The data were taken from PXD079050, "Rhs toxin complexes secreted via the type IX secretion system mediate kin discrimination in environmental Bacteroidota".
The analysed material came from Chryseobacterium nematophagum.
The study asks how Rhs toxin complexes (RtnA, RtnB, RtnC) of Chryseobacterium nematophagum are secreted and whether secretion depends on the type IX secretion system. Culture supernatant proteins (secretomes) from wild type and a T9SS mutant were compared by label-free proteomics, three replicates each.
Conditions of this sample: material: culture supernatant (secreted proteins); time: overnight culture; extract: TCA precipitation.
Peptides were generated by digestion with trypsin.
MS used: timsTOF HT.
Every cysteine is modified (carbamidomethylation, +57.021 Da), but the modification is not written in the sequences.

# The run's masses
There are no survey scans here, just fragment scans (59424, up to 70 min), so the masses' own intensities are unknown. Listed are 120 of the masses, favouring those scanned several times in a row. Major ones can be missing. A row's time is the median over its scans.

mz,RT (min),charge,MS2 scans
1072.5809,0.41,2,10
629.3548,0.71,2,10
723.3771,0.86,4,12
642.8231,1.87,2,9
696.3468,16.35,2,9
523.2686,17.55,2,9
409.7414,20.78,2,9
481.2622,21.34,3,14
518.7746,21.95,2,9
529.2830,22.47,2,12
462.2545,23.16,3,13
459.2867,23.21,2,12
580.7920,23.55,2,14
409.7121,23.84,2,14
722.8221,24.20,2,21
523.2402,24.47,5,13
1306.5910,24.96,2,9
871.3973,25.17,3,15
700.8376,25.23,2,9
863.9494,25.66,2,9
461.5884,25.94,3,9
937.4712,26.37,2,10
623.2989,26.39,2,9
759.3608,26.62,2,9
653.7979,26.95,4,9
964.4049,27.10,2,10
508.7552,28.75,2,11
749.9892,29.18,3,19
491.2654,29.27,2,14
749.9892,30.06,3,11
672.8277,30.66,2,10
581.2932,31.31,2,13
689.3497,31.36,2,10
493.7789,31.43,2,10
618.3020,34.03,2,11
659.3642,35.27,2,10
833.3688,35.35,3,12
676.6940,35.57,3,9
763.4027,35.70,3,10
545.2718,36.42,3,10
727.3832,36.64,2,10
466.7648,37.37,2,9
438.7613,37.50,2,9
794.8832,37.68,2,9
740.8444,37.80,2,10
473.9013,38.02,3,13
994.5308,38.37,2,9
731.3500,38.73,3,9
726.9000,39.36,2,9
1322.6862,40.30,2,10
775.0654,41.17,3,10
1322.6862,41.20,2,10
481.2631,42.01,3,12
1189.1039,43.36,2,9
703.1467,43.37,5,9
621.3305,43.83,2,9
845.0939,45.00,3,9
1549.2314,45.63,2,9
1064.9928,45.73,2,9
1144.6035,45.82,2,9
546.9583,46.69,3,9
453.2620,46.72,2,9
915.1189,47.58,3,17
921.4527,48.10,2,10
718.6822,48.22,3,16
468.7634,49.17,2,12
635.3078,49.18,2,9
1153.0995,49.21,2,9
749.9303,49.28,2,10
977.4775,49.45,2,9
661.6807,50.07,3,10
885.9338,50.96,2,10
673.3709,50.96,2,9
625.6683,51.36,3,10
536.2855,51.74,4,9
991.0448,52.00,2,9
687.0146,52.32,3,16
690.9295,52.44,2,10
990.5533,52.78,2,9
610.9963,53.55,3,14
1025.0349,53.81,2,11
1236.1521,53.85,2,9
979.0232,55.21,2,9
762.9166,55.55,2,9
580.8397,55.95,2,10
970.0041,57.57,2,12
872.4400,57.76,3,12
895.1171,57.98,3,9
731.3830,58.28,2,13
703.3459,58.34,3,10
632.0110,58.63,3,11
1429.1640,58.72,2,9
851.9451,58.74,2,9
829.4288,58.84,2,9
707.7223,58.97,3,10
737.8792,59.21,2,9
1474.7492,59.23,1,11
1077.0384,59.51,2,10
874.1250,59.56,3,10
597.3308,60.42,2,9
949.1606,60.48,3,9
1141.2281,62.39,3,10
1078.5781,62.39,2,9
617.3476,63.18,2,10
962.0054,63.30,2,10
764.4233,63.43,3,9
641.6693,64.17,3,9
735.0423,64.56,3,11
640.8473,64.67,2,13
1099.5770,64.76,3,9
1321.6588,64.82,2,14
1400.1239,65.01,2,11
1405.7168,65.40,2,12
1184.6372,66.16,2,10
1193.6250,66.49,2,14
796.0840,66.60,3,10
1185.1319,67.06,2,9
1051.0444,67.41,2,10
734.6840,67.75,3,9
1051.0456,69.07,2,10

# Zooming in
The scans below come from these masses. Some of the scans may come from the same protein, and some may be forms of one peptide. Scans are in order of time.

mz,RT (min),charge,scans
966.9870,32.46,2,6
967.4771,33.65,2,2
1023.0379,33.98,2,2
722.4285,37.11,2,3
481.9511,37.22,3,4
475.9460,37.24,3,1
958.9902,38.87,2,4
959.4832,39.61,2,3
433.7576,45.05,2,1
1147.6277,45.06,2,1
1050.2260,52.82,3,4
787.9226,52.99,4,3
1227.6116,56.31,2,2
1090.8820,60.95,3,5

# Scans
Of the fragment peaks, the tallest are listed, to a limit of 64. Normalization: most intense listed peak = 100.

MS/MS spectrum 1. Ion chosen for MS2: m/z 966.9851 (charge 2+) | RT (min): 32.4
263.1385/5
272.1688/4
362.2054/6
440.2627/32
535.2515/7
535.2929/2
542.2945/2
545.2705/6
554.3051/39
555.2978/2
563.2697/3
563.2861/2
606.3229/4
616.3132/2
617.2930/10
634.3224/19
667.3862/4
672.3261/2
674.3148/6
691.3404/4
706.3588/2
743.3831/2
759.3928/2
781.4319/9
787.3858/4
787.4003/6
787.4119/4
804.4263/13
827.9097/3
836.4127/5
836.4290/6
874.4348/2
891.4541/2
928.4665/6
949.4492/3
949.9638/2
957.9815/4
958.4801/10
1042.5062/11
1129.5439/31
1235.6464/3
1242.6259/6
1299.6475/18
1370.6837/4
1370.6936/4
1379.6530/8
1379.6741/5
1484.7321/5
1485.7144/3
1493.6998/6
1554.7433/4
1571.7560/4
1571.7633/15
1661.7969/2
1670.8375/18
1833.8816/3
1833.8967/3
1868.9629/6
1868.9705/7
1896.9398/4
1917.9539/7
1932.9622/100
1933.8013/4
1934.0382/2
Assignments:
b2	263.14
y2	272.17
b3	362.21
y4	440.26
b5-H2O	545.27
y5	554.31
b5	563.29
a6	606.32
b6-H2O	616.31
b6-NH3	617.29
b6	634.32
y6	667.39
b7-NH3	674.31
b7	691.34
y7	781.43
b8-NH3	787.40
b8	804.43
b9-NH3	874.43
b9	891.45
y8	928.47
prec-H2O²⁺	957.98
prec-NH3²⁺	958.48
y9	1042.51
y10	1129.54
y12-CH4SO	1235.65
y11	1242.63
y12	1299.65
y13	1370.68
b13	1379.65
y14	1484.73
b14	1493.70
y15-NH3	1554.74
y15	1571.76
b16	1661.80
y16	1670.84
y17	1833.90
prec	1932.96
Suggested sequence: VYVSNAGLSNM[Oxidation]NINPAPR 99%

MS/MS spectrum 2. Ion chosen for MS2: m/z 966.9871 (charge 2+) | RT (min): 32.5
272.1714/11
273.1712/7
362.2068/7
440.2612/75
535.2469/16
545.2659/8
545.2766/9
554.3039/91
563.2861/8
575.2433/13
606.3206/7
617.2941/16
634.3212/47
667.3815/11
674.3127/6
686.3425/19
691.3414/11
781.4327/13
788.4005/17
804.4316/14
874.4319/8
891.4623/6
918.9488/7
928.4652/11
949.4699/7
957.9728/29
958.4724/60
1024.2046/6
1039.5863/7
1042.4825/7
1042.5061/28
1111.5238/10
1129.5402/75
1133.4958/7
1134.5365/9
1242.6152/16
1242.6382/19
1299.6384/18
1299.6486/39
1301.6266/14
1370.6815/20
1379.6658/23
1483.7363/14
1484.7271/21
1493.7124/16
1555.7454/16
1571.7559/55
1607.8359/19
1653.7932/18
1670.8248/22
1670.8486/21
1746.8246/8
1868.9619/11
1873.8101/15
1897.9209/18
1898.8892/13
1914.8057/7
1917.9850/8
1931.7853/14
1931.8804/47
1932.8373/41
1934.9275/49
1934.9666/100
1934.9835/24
The same precursor as scan 1 and at about the same time. Recurring here: scan 1's y9, y10, y11, y12, y13, y14, y15 and y16.
Assignments:
y2	272.17
b3	362.21
y4	440.26
b5-H2O	545.28
y5	554.30
b5	563.29
a6	606.32
b6-NH3	617.29
b6	634.32
y6	667.38
b7-NH3	674.31
b7	691.34
y7	781.43
b8	804.43
b9-NH3	874.43
b9	891.46
y8	928.47
prec-H2O²⁺	957.97
prec-NH3²⁺	958.47
y9	1042.51
y10-H2O	1111.52
y10	1129.54
b11-H2O	1134.54
y11	1242.62
y12	1299.65
y13	1370.68
b13	1379.67
y14	1484.73
b14	1493.71
y15	1571.76
y16-NH3	1653.79
y16	1670.82
Suggested sequence: VYVSNAGLSNM[Oxidation]NINPAPR 99%

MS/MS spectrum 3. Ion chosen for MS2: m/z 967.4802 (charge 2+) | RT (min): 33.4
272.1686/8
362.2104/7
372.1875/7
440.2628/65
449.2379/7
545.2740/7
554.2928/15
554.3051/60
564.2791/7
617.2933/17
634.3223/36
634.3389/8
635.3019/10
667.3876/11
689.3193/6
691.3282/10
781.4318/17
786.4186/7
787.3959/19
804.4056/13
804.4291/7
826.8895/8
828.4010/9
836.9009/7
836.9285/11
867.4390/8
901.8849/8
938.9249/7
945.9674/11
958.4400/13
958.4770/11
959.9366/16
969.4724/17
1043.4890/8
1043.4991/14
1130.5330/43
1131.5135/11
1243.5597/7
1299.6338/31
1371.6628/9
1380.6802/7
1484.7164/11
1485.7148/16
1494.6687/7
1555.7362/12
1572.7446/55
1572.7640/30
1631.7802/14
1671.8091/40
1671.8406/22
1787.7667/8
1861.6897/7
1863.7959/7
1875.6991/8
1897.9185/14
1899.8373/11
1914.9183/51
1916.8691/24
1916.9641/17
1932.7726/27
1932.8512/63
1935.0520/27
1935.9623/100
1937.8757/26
Against scan 2, this peptide measures about 0.99 Da heavier. Recurring here: that scan's b6, b7, b8, y2, y4, y5, y6 and y7. Shifted by that mass: that scan's b14 to 1494.67, y9 to 1043.49, y10 to 1130.53, y13 to 1371.66, y14 to 1485.71.
Assignments:
y2	272.17
b3	362.21
VSNA internal	372.19
y4	440.26
b4	449.24
b5-H2O	545.27
y5	554.31
b6-NH3	617.29
b6	634.32
y6	667.39
b7	691.33
y7	781.43
b8-H2O	786.42
b8-NH3	787.40
b8	804.43
prec-H2O²⁺	958.48
y9	1043.49
y10	1130.53
y13	1371.66
y14	1485.71
b14	1494.67
y15-NH3	1555.74
y15	1572.74
y16	1671.81
Suggested sequence: VYVSNAGLSN[Deamidated]M[Oxidation]NINPAPR 98%

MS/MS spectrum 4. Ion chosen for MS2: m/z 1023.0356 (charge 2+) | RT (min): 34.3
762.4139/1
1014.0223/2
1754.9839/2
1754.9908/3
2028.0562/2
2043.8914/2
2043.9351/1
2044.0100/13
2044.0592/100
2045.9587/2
Assignments:
b7	762.41
prec-H2O²⁺	1014.02
Suggested sequence: KVYVSNAGLSNMNINPAPR 60%

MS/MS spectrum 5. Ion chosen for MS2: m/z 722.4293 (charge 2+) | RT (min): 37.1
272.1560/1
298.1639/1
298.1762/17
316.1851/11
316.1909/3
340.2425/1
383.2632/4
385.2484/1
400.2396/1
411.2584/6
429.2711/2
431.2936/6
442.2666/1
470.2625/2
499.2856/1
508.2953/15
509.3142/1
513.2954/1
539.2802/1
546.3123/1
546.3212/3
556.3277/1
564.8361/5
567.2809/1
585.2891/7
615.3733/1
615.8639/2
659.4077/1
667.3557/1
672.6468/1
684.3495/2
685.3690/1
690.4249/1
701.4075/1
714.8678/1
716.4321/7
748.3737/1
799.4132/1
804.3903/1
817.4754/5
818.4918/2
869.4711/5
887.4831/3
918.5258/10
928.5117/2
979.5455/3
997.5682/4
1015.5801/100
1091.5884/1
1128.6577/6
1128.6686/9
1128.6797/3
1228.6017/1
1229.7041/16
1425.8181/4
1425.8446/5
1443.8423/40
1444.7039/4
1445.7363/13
Assignments:
b3-H2O	298.18
b3	316.19
y8-H2O²⁺	400.24
b4-H2O	411.26
b4	429.27
y4	431.29
PTTGI internal	470.26
y10-H2O²⁺	499.29
y10²⁺	508.30
y5	546.32
y11-NH3²⁺	556.33
y11²⁺	564.84
PTTGID internal	585.29
y6	659.41
y7	716.43
y8	817.48
y9	918.53
y10-H2O	997.57
y10	1015.58
y11	1128.66
y12	1229.70
prec	1443.84
Suggested sequence: TLTLPTTGIDVGKK 99%

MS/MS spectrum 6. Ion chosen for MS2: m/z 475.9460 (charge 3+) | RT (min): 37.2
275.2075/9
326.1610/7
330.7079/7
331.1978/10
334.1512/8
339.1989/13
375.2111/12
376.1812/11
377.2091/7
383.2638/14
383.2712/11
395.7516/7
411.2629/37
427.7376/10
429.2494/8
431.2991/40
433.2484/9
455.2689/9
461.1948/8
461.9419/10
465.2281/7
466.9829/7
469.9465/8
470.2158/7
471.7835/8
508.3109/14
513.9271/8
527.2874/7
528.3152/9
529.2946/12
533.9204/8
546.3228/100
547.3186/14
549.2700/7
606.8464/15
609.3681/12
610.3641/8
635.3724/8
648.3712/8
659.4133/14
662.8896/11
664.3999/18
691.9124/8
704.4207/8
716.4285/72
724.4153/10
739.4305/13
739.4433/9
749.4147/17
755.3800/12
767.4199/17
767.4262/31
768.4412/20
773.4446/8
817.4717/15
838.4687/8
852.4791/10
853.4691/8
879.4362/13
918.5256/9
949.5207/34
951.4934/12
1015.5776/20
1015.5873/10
Against scan 5, this peptide measures about 18.03 Da lighter. The peaks in common include scan 5's y4, y5, y6, y7, y8, y9 and y10.
Assignments:
y2	275.21
a4	383.26
b4	411.26
y4	431.30
prec-H2O³⁺	469.95
b5	508.31
y5-H2O	528.32
y5-NH3	529.29
y5	546.32
b6	609.37
y6	659.41
y13²⁺	662.89
y7	716.43
a8	739.43
b8-H2O	749.41
b8	767.43
y8	817.47
y9	918.53
y10	1015.58
Suggested sequence: TLT[Dehydrated]LPTTGIDVGKK 60%; T[Dehydrated]LTLPTTGIDVGKK 25%

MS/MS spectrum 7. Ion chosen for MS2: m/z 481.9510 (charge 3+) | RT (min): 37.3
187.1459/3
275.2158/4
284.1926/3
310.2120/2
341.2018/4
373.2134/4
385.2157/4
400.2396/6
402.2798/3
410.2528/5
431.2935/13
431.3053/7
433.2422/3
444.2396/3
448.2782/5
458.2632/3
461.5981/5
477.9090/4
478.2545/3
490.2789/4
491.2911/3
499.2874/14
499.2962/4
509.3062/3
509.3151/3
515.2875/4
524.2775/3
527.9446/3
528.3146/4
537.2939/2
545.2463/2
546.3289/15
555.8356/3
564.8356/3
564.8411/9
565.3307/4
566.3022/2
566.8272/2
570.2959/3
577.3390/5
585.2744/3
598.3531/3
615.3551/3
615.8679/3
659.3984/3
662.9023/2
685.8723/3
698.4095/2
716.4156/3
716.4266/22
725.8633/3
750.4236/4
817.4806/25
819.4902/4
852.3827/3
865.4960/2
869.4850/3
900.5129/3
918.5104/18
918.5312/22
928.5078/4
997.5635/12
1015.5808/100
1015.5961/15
Same neutral mass as scan 5, in a different charge state and at about the same time. Shared peaks include that scan's y4, y5, y6, y7, y8, y9, y10 and y11²⁺.
Assignments:
a2	187.15
y8-H2O²⁺	400.24
y4	431.29
y10-H2O²⁺	499.29
y5-H2O	528.31
y5	546.33
y11-H2O²⁺	555.84
y11²⁺	564.84
y12²⁺	615.36
y6	659.40
y13-H2O²⁺	662.90
y7-H2O	698.41
y7	716.43
y8	817.48
y9-H2O	900.51
y9	918.53
y10-H2O	997.56
y10	1015.58
Suggested sequence: TLTLPTTGIDVGKK 99%

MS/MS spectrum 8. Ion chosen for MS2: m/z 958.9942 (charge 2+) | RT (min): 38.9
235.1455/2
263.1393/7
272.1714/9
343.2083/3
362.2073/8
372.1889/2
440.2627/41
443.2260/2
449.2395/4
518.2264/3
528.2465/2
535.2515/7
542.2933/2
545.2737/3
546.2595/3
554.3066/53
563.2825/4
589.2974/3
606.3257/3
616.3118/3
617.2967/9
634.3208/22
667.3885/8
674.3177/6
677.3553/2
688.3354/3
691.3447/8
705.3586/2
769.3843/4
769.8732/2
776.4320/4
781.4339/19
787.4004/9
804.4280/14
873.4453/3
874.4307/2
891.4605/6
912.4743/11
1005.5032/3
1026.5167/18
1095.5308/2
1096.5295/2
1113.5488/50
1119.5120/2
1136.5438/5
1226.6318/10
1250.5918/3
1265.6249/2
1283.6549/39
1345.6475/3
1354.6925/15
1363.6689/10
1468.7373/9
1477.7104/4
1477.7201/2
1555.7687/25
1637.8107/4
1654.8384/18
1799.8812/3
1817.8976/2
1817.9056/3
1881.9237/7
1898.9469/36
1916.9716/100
Relative to scan 1, the neutral mass is about 15.98 Da lighter. The peaks in common include scan 1's b7, b8, b9, y2, y4, y5, y6 and y7. Moved by the same mass: scan 1's b13 to 1363.67, b14 to 1477.71, y8 to 912.47, y9 to 1026.52, y10 to 1113.55.
Assignments:
a2	235.15
b2	263.14
y2	272.17
y3	343.21
b3	362.21
VSNA internal	372.19
y4	440.26
b4	449.24
b5-H2O	545.27
b5-NH3	546.26
y5	554.31
b5	563.28
a6	606.33
b6-H2O	616.31
b6-NH3	617.30
b6	634.32
y6	667.39
b7-NH3	674.32
b7	691.34
y15-H2O²⁺	769.38
y15-NH3²⁺	769.87
a8	776.43
y7	781.43
b8-NH3	787.40
b8	804.43
b9-H2O	873.45
b9-NH3	874.43
b9	891.46
y8	912.47
b10	1005.50
y9	1026.52
y10-H2O	1095.53
y10-NH3	1096.53
y10	1113.55
b11-NH3	1119.51
b11	1136.54
y11	1226.63
b12	1250.59
y12	1283.65
b13-H2O	1345.65
y13	1354.69
b13	1363.67
y14	1468.74
b14	1477.71
y15	1555.77
y16-NH3	1637.81
y16	1654.84
y17-H2O	1799.88
y17	1817.90
prec	1916.97
Suggested sequence: VYVSNAGLSNMNINPAPR 99%

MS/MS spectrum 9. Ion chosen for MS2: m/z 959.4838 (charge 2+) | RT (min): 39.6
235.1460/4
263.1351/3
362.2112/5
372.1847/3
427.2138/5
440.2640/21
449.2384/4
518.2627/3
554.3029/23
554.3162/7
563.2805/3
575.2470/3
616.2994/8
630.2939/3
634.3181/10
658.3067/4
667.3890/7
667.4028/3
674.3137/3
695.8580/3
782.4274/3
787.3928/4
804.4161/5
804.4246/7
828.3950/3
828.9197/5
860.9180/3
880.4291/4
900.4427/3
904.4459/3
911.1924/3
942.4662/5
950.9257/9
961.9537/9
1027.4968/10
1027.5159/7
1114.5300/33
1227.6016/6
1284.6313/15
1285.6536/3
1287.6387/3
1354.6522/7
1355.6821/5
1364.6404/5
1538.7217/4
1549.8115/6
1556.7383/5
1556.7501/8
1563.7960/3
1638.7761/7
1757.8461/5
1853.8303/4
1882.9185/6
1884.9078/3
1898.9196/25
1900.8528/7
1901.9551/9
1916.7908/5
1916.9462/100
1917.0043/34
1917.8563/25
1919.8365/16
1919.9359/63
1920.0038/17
Compared with scan 8, the neutral mass is about 0.98 Da heavier. Shared peaks include scan 8's b3, b4, b5, b6, b8, y4, y5 and y6. Shifted by that mass: scan 8's b13 to 1364.64, y7 to 782.43, y9 to 1027.50, y10 to 1114.53, y11 to 1227.60.
Assignments:
a2	235.15
b2	263.14
b3	362.21
VSNA internal	372.18
y4	440.26
b4	449.24
y5	554.30
b5	563.28
b6-H2O	616.30
b6	634.32
y6	667.39
b7-NH3	674.31
y7	782.43
b8-NH3	787.39
b8	804.42
y9	1027.50
y10	1114.53
y11	1227.60
y12	1284.63
y13	1355.68
b13	1364.64
y15-H2O	1538.72
y15	1556.75
y16-NH3	1638.78
Suggested sequence: VYVSNAGLSNMN[Deamidated]INPAPR 80%; VYVSNAGLSN[Deamidated]MNINPAPR 15%

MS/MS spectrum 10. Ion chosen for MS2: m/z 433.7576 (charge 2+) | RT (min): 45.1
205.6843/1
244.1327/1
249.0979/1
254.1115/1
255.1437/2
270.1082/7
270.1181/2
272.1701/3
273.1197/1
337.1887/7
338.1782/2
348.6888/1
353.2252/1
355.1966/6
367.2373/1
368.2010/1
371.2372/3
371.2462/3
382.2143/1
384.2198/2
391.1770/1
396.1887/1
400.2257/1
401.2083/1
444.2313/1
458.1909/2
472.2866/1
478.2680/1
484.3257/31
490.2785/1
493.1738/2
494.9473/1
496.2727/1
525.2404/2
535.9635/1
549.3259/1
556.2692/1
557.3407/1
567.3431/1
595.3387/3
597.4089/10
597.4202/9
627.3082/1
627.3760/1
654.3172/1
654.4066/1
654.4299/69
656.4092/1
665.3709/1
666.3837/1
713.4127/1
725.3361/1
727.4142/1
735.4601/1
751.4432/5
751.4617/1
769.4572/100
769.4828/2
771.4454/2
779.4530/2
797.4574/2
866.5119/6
Assignments:
y2-NH3	255.14
b3	270.11
y2	272.17
y3	371.24
b5-H2O	478.27
y4	484.33
b5	496.27
b6	595.34
y5	597.41
y6	654.43
y7-H2O	751.44
y7	769.46
prec	866.51
Suggested sequence: PDGLLVPR 99%

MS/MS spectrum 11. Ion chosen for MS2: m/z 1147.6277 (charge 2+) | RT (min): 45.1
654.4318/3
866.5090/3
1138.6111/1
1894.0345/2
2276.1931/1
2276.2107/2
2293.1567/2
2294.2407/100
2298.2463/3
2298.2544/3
Assignments:
y6	654.43
y8	866.51
prec-H2O²⁺	1138.61
y18	1894.03
prec	2294.24
Suggested sequence: ATLDIVANTADNTKPDGLLVPR 60%

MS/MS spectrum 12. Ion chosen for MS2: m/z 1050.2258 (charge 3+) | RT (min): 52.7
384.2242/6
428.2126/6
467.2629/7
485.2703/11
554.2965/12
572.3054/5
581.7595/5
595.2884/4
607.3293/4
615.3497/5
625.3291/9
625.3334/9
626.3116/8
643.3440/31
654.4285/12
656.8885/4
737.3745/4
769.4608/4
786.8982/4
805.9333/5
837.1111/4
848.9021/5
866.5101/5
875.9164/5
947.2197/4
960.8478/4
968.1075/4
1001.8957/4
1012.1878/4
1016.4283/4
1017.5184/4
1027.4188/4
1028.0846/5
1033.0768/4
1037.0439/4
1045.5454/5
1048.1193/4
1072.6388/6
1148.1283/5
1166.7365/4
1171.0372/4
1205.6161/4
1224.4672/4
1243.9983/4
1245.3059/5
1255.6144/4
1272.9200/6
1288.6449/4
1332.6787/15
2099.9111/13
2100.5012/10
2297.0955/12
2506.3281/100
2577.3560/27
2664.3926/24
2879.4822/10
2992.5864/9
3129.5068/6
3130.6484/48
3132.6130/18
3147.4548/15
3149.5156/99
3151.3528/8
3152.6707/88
Assignments:
b4	384.22
b5-H2O	467.26
b5	485.27
b6-H2O	554.30
b6	572.31
a7	615.35
b7-H2O	625.33
b7-NH3	626.31
b7	643.34
y6	654.43
y7	769.46
y15²⁺	805.93
y8	866.51
b13	1255.61
y26²⁺	1332.68
y24	2506.33
y25	2577.36
y26	2664.39
y28	2879.48
y29	2992.59
Suggested sequence: VGINTSAPDATLDIVANTADNTKPDGLLVPR 90%

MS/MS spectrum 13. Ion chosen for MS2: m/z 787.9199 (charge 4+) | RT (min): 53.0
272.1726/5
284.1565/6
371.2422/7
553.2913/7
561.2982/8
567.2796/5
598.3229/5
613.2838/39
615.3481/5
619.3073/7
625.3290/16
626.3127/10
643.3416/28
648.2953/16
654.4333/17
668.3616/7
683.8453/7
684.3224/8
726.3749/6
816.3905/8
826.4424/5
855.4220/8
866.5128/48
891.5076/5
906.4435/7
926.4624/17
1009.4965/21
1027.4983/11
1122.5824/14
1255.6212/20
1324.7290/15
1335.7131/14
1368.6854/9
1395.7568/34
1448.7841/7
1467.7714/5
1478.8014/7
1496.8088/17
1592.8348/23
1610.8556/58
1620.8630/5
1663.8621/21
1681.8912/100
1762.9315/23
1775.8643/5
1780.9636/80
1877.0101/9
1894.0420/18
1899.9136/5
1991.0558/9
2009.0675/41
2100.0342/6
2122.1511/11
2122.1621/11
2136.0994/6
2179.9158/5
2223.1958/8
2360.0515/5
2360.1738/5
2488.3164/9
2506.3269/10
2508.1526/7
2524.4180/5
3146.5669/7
The same neutral mass as scan 12, at another charge and at about the same time. The peaks in common include scan 12's b7, b13, y6, y8 and y24.
Assignments:
y2	272.17
y3	371.24
y16³⁺	561.30
PDATLD internal	613.28
a7	615.35
b7-H2O	625.33
b7-NH3	626.31
b7	643.34
y6	654.43
b9	855.42
y8	866.51
b10	926.46
b11-H2O	1009.50
b11	1027.50
b12-H2O	1122.58
b13	1255.62
y12	1324.73
b14	1368.69
y13	1395.76
b15	1467.77
y14-H2O	1478.80
y14	1496.81
y15-H2O	1592.83
y15	1610.86
y16-H2O	1663.86
y16	1681.89
y17-H2O	1762.93
y17	1780.96
y18-NH3	1877.01
y18	1894.04
y19-H2O	1991.06
y19	2009.07
y20	2122.15
y21	2223.20
y24-H2O	2488.32
y24	2506.33
Suggested sequence: VGINTSAPDATLDIVANTADNTKPDGLLVPR 99%

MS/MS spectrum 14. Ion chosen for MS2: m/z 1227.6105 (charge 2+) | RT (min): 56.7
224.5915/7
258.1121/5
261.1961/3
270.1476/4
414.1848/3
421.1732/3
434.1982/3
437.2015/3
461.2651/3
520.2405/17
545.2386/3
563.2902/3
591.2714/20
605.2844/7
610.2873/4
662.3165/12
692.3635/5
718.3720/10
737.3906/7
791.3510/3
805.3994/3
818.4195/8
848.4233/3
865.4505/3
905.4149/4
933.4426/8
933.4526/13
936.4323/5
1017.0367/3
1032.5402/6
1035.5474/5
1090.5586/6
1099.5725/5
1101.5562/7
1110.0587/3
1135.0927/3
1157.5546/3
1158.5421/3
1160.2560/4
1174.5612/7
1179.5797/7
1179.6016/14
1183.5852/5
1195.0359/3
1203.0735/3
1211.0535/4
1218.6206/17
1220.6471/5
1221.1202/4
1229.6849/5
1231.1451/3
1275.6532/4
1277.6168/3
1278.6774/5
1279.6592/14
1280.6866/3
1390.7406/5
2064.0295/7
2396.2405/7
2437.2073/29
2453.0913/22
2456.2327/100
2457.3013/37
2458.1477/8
Assignments:
b3	258.11
b4	421.17
b5	520.24
b6	591.27
y7	605.28
b7	662.32
y8	718.37
b9	905.41
y10	933.45
y11	1032.54
y22-NH3²⁺	1090.56
b12-H2O	1158.54
y12	1179.60
prec-H2O²⁺	1218.62
y13	1278.68
Suggested sequence: DAAYVAAQN[Deamidated]GTIVFVNTLDGSAAGK 40%; DAAYVAAQ[Deamidated]NGTIVFVNTLDGSAAGK 35%; DAAYVAAQNGTIVFVNTLDGSAAGK selected as M+1 20%

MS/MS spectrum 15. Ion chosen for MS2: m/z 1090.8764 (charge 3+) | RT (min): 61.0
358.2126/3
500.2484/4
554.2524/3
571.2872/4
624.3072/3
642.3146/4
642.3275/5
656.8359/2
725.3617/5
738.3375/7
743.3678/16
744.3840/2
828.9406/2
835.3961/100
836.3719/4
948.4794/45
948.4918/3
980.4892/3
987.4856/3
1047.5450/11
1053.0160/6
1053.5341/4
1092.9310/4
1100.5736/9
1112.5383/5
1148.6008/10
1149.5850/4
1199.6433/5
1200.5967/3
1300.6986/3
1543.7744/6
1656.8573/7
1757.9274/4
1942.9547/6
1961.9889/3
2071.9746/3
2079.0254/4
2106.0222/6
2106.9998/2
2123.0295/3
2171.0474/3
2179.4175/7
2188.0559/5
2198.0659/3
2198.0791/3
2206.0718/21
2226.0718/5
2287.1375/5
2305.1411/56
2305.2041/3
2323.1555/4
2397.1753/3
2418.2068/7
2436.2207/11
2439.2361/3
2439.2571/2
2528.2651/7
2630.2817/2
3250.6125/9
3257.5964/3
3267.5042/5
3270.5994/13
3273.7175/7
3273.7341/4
Assignments:
PFI internal	358.21
b6	500.25
b7-NH3	554.25
b7	571.29
b8-H2O	624.31
b8	642.31
b9-H2O	725.36
y6	738.34
b9	743.37
y7	835.40
y8	948.48
b11	987.49
y9	1047.55
b12	1100.57
y10	1148.60
b13	1199.64
b14	1300.70
b16	1543.77
b17	1656.86
b18	1757.93
b20-NH3	1942.95
y18	2071.97
b21-NH3	2106.02
b21	2123.03
y19	2171.05
b22-H2O	2206.07
b23-H2O	2305.14
b23	2323.16
b24-H2O	2418.21
b24	2436.22
y22	2528.27
prec	3270.60
Suggested sequence: GLGNGTAATPFIVTNEITDSYTVLPGDDYIR 99%

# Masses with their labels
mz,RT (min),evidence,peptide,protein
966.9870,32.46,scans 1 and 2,VYVSNAGLSNM[Oxidation]NINPAPR,Uncharacterized protein (A0A3M7L999)
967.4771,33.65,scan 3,VYVSNAGLSN[Deamidated]M[Oxidation]NINPAPR,Uncharacterized protein (A0A3M7L999)
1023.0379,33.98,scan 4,KVYVSNAGLSNMNINPAPR (uncertain),"Uncharacterized protein (A0A3M7L999), if the peptide is right"
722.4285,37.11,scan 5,TLTLPTTGIDVGKK,Uncharacterized protein (A0A3M7L999)
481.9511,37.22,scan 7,TLTLPTTGIDVGKK,Uncharacterized protein (A0A3M7L999)
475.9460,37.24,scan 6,TLT[Dehydrated]LPTTGIDVGKK (site uncertain),Uncharacterized protein (A0A3M7L999)
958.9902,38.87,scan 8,VYVSNAGLSNMNINPAPR,Uncharacterized protein (A0A3M7L999)
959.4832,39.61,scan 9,VYVSNAGLSNMN[Deamidated]INPAPR (site uncertain),Uncharacterized protein (A0A3M7L999)
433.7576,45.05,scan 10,PDGLLVPR,Uncharacterized protein (A0A3M7L999)
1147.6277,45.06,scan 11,ATLDIVANTADNTKPDGLLVPR (uncertain),"Uncharacterized protein (A0A3M7L999), if the peptide is right"
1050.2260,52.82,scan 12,VGINTSAPDATLDIVANTADNTKPDGLLVPR,Uncharacterized protein (A0A3M7L999)
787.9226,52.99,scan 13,VGINTSAPDATLDIVANTADNTKPDGLLVPR,Uncharacterized protein (A0A3M7L999)
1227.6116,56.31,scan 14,DAAYVAAQN[Deamidated]GTIVFVNTLDGSAAGK (modification uncertain),Uncharacterized protein (A0A3M7L999)
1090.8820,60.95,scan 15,GLGNGTAATPFIVTNEITDSYTVLPGDDYIR,Uncharacterized protein (A0A3M7L999)

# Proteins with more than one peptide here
- Scans 1, 2, 3, 5, 6, 7, 8, 9, 10, 12, 13, 14 and 15: 6 peptides of Uncharacterized protein (D1632_06705, A0A3M7L999). These scans cover residues 25-55, 65-89, 110-140 and 149-180 of its 209 residues. Scans 4 and 11 may belong here too.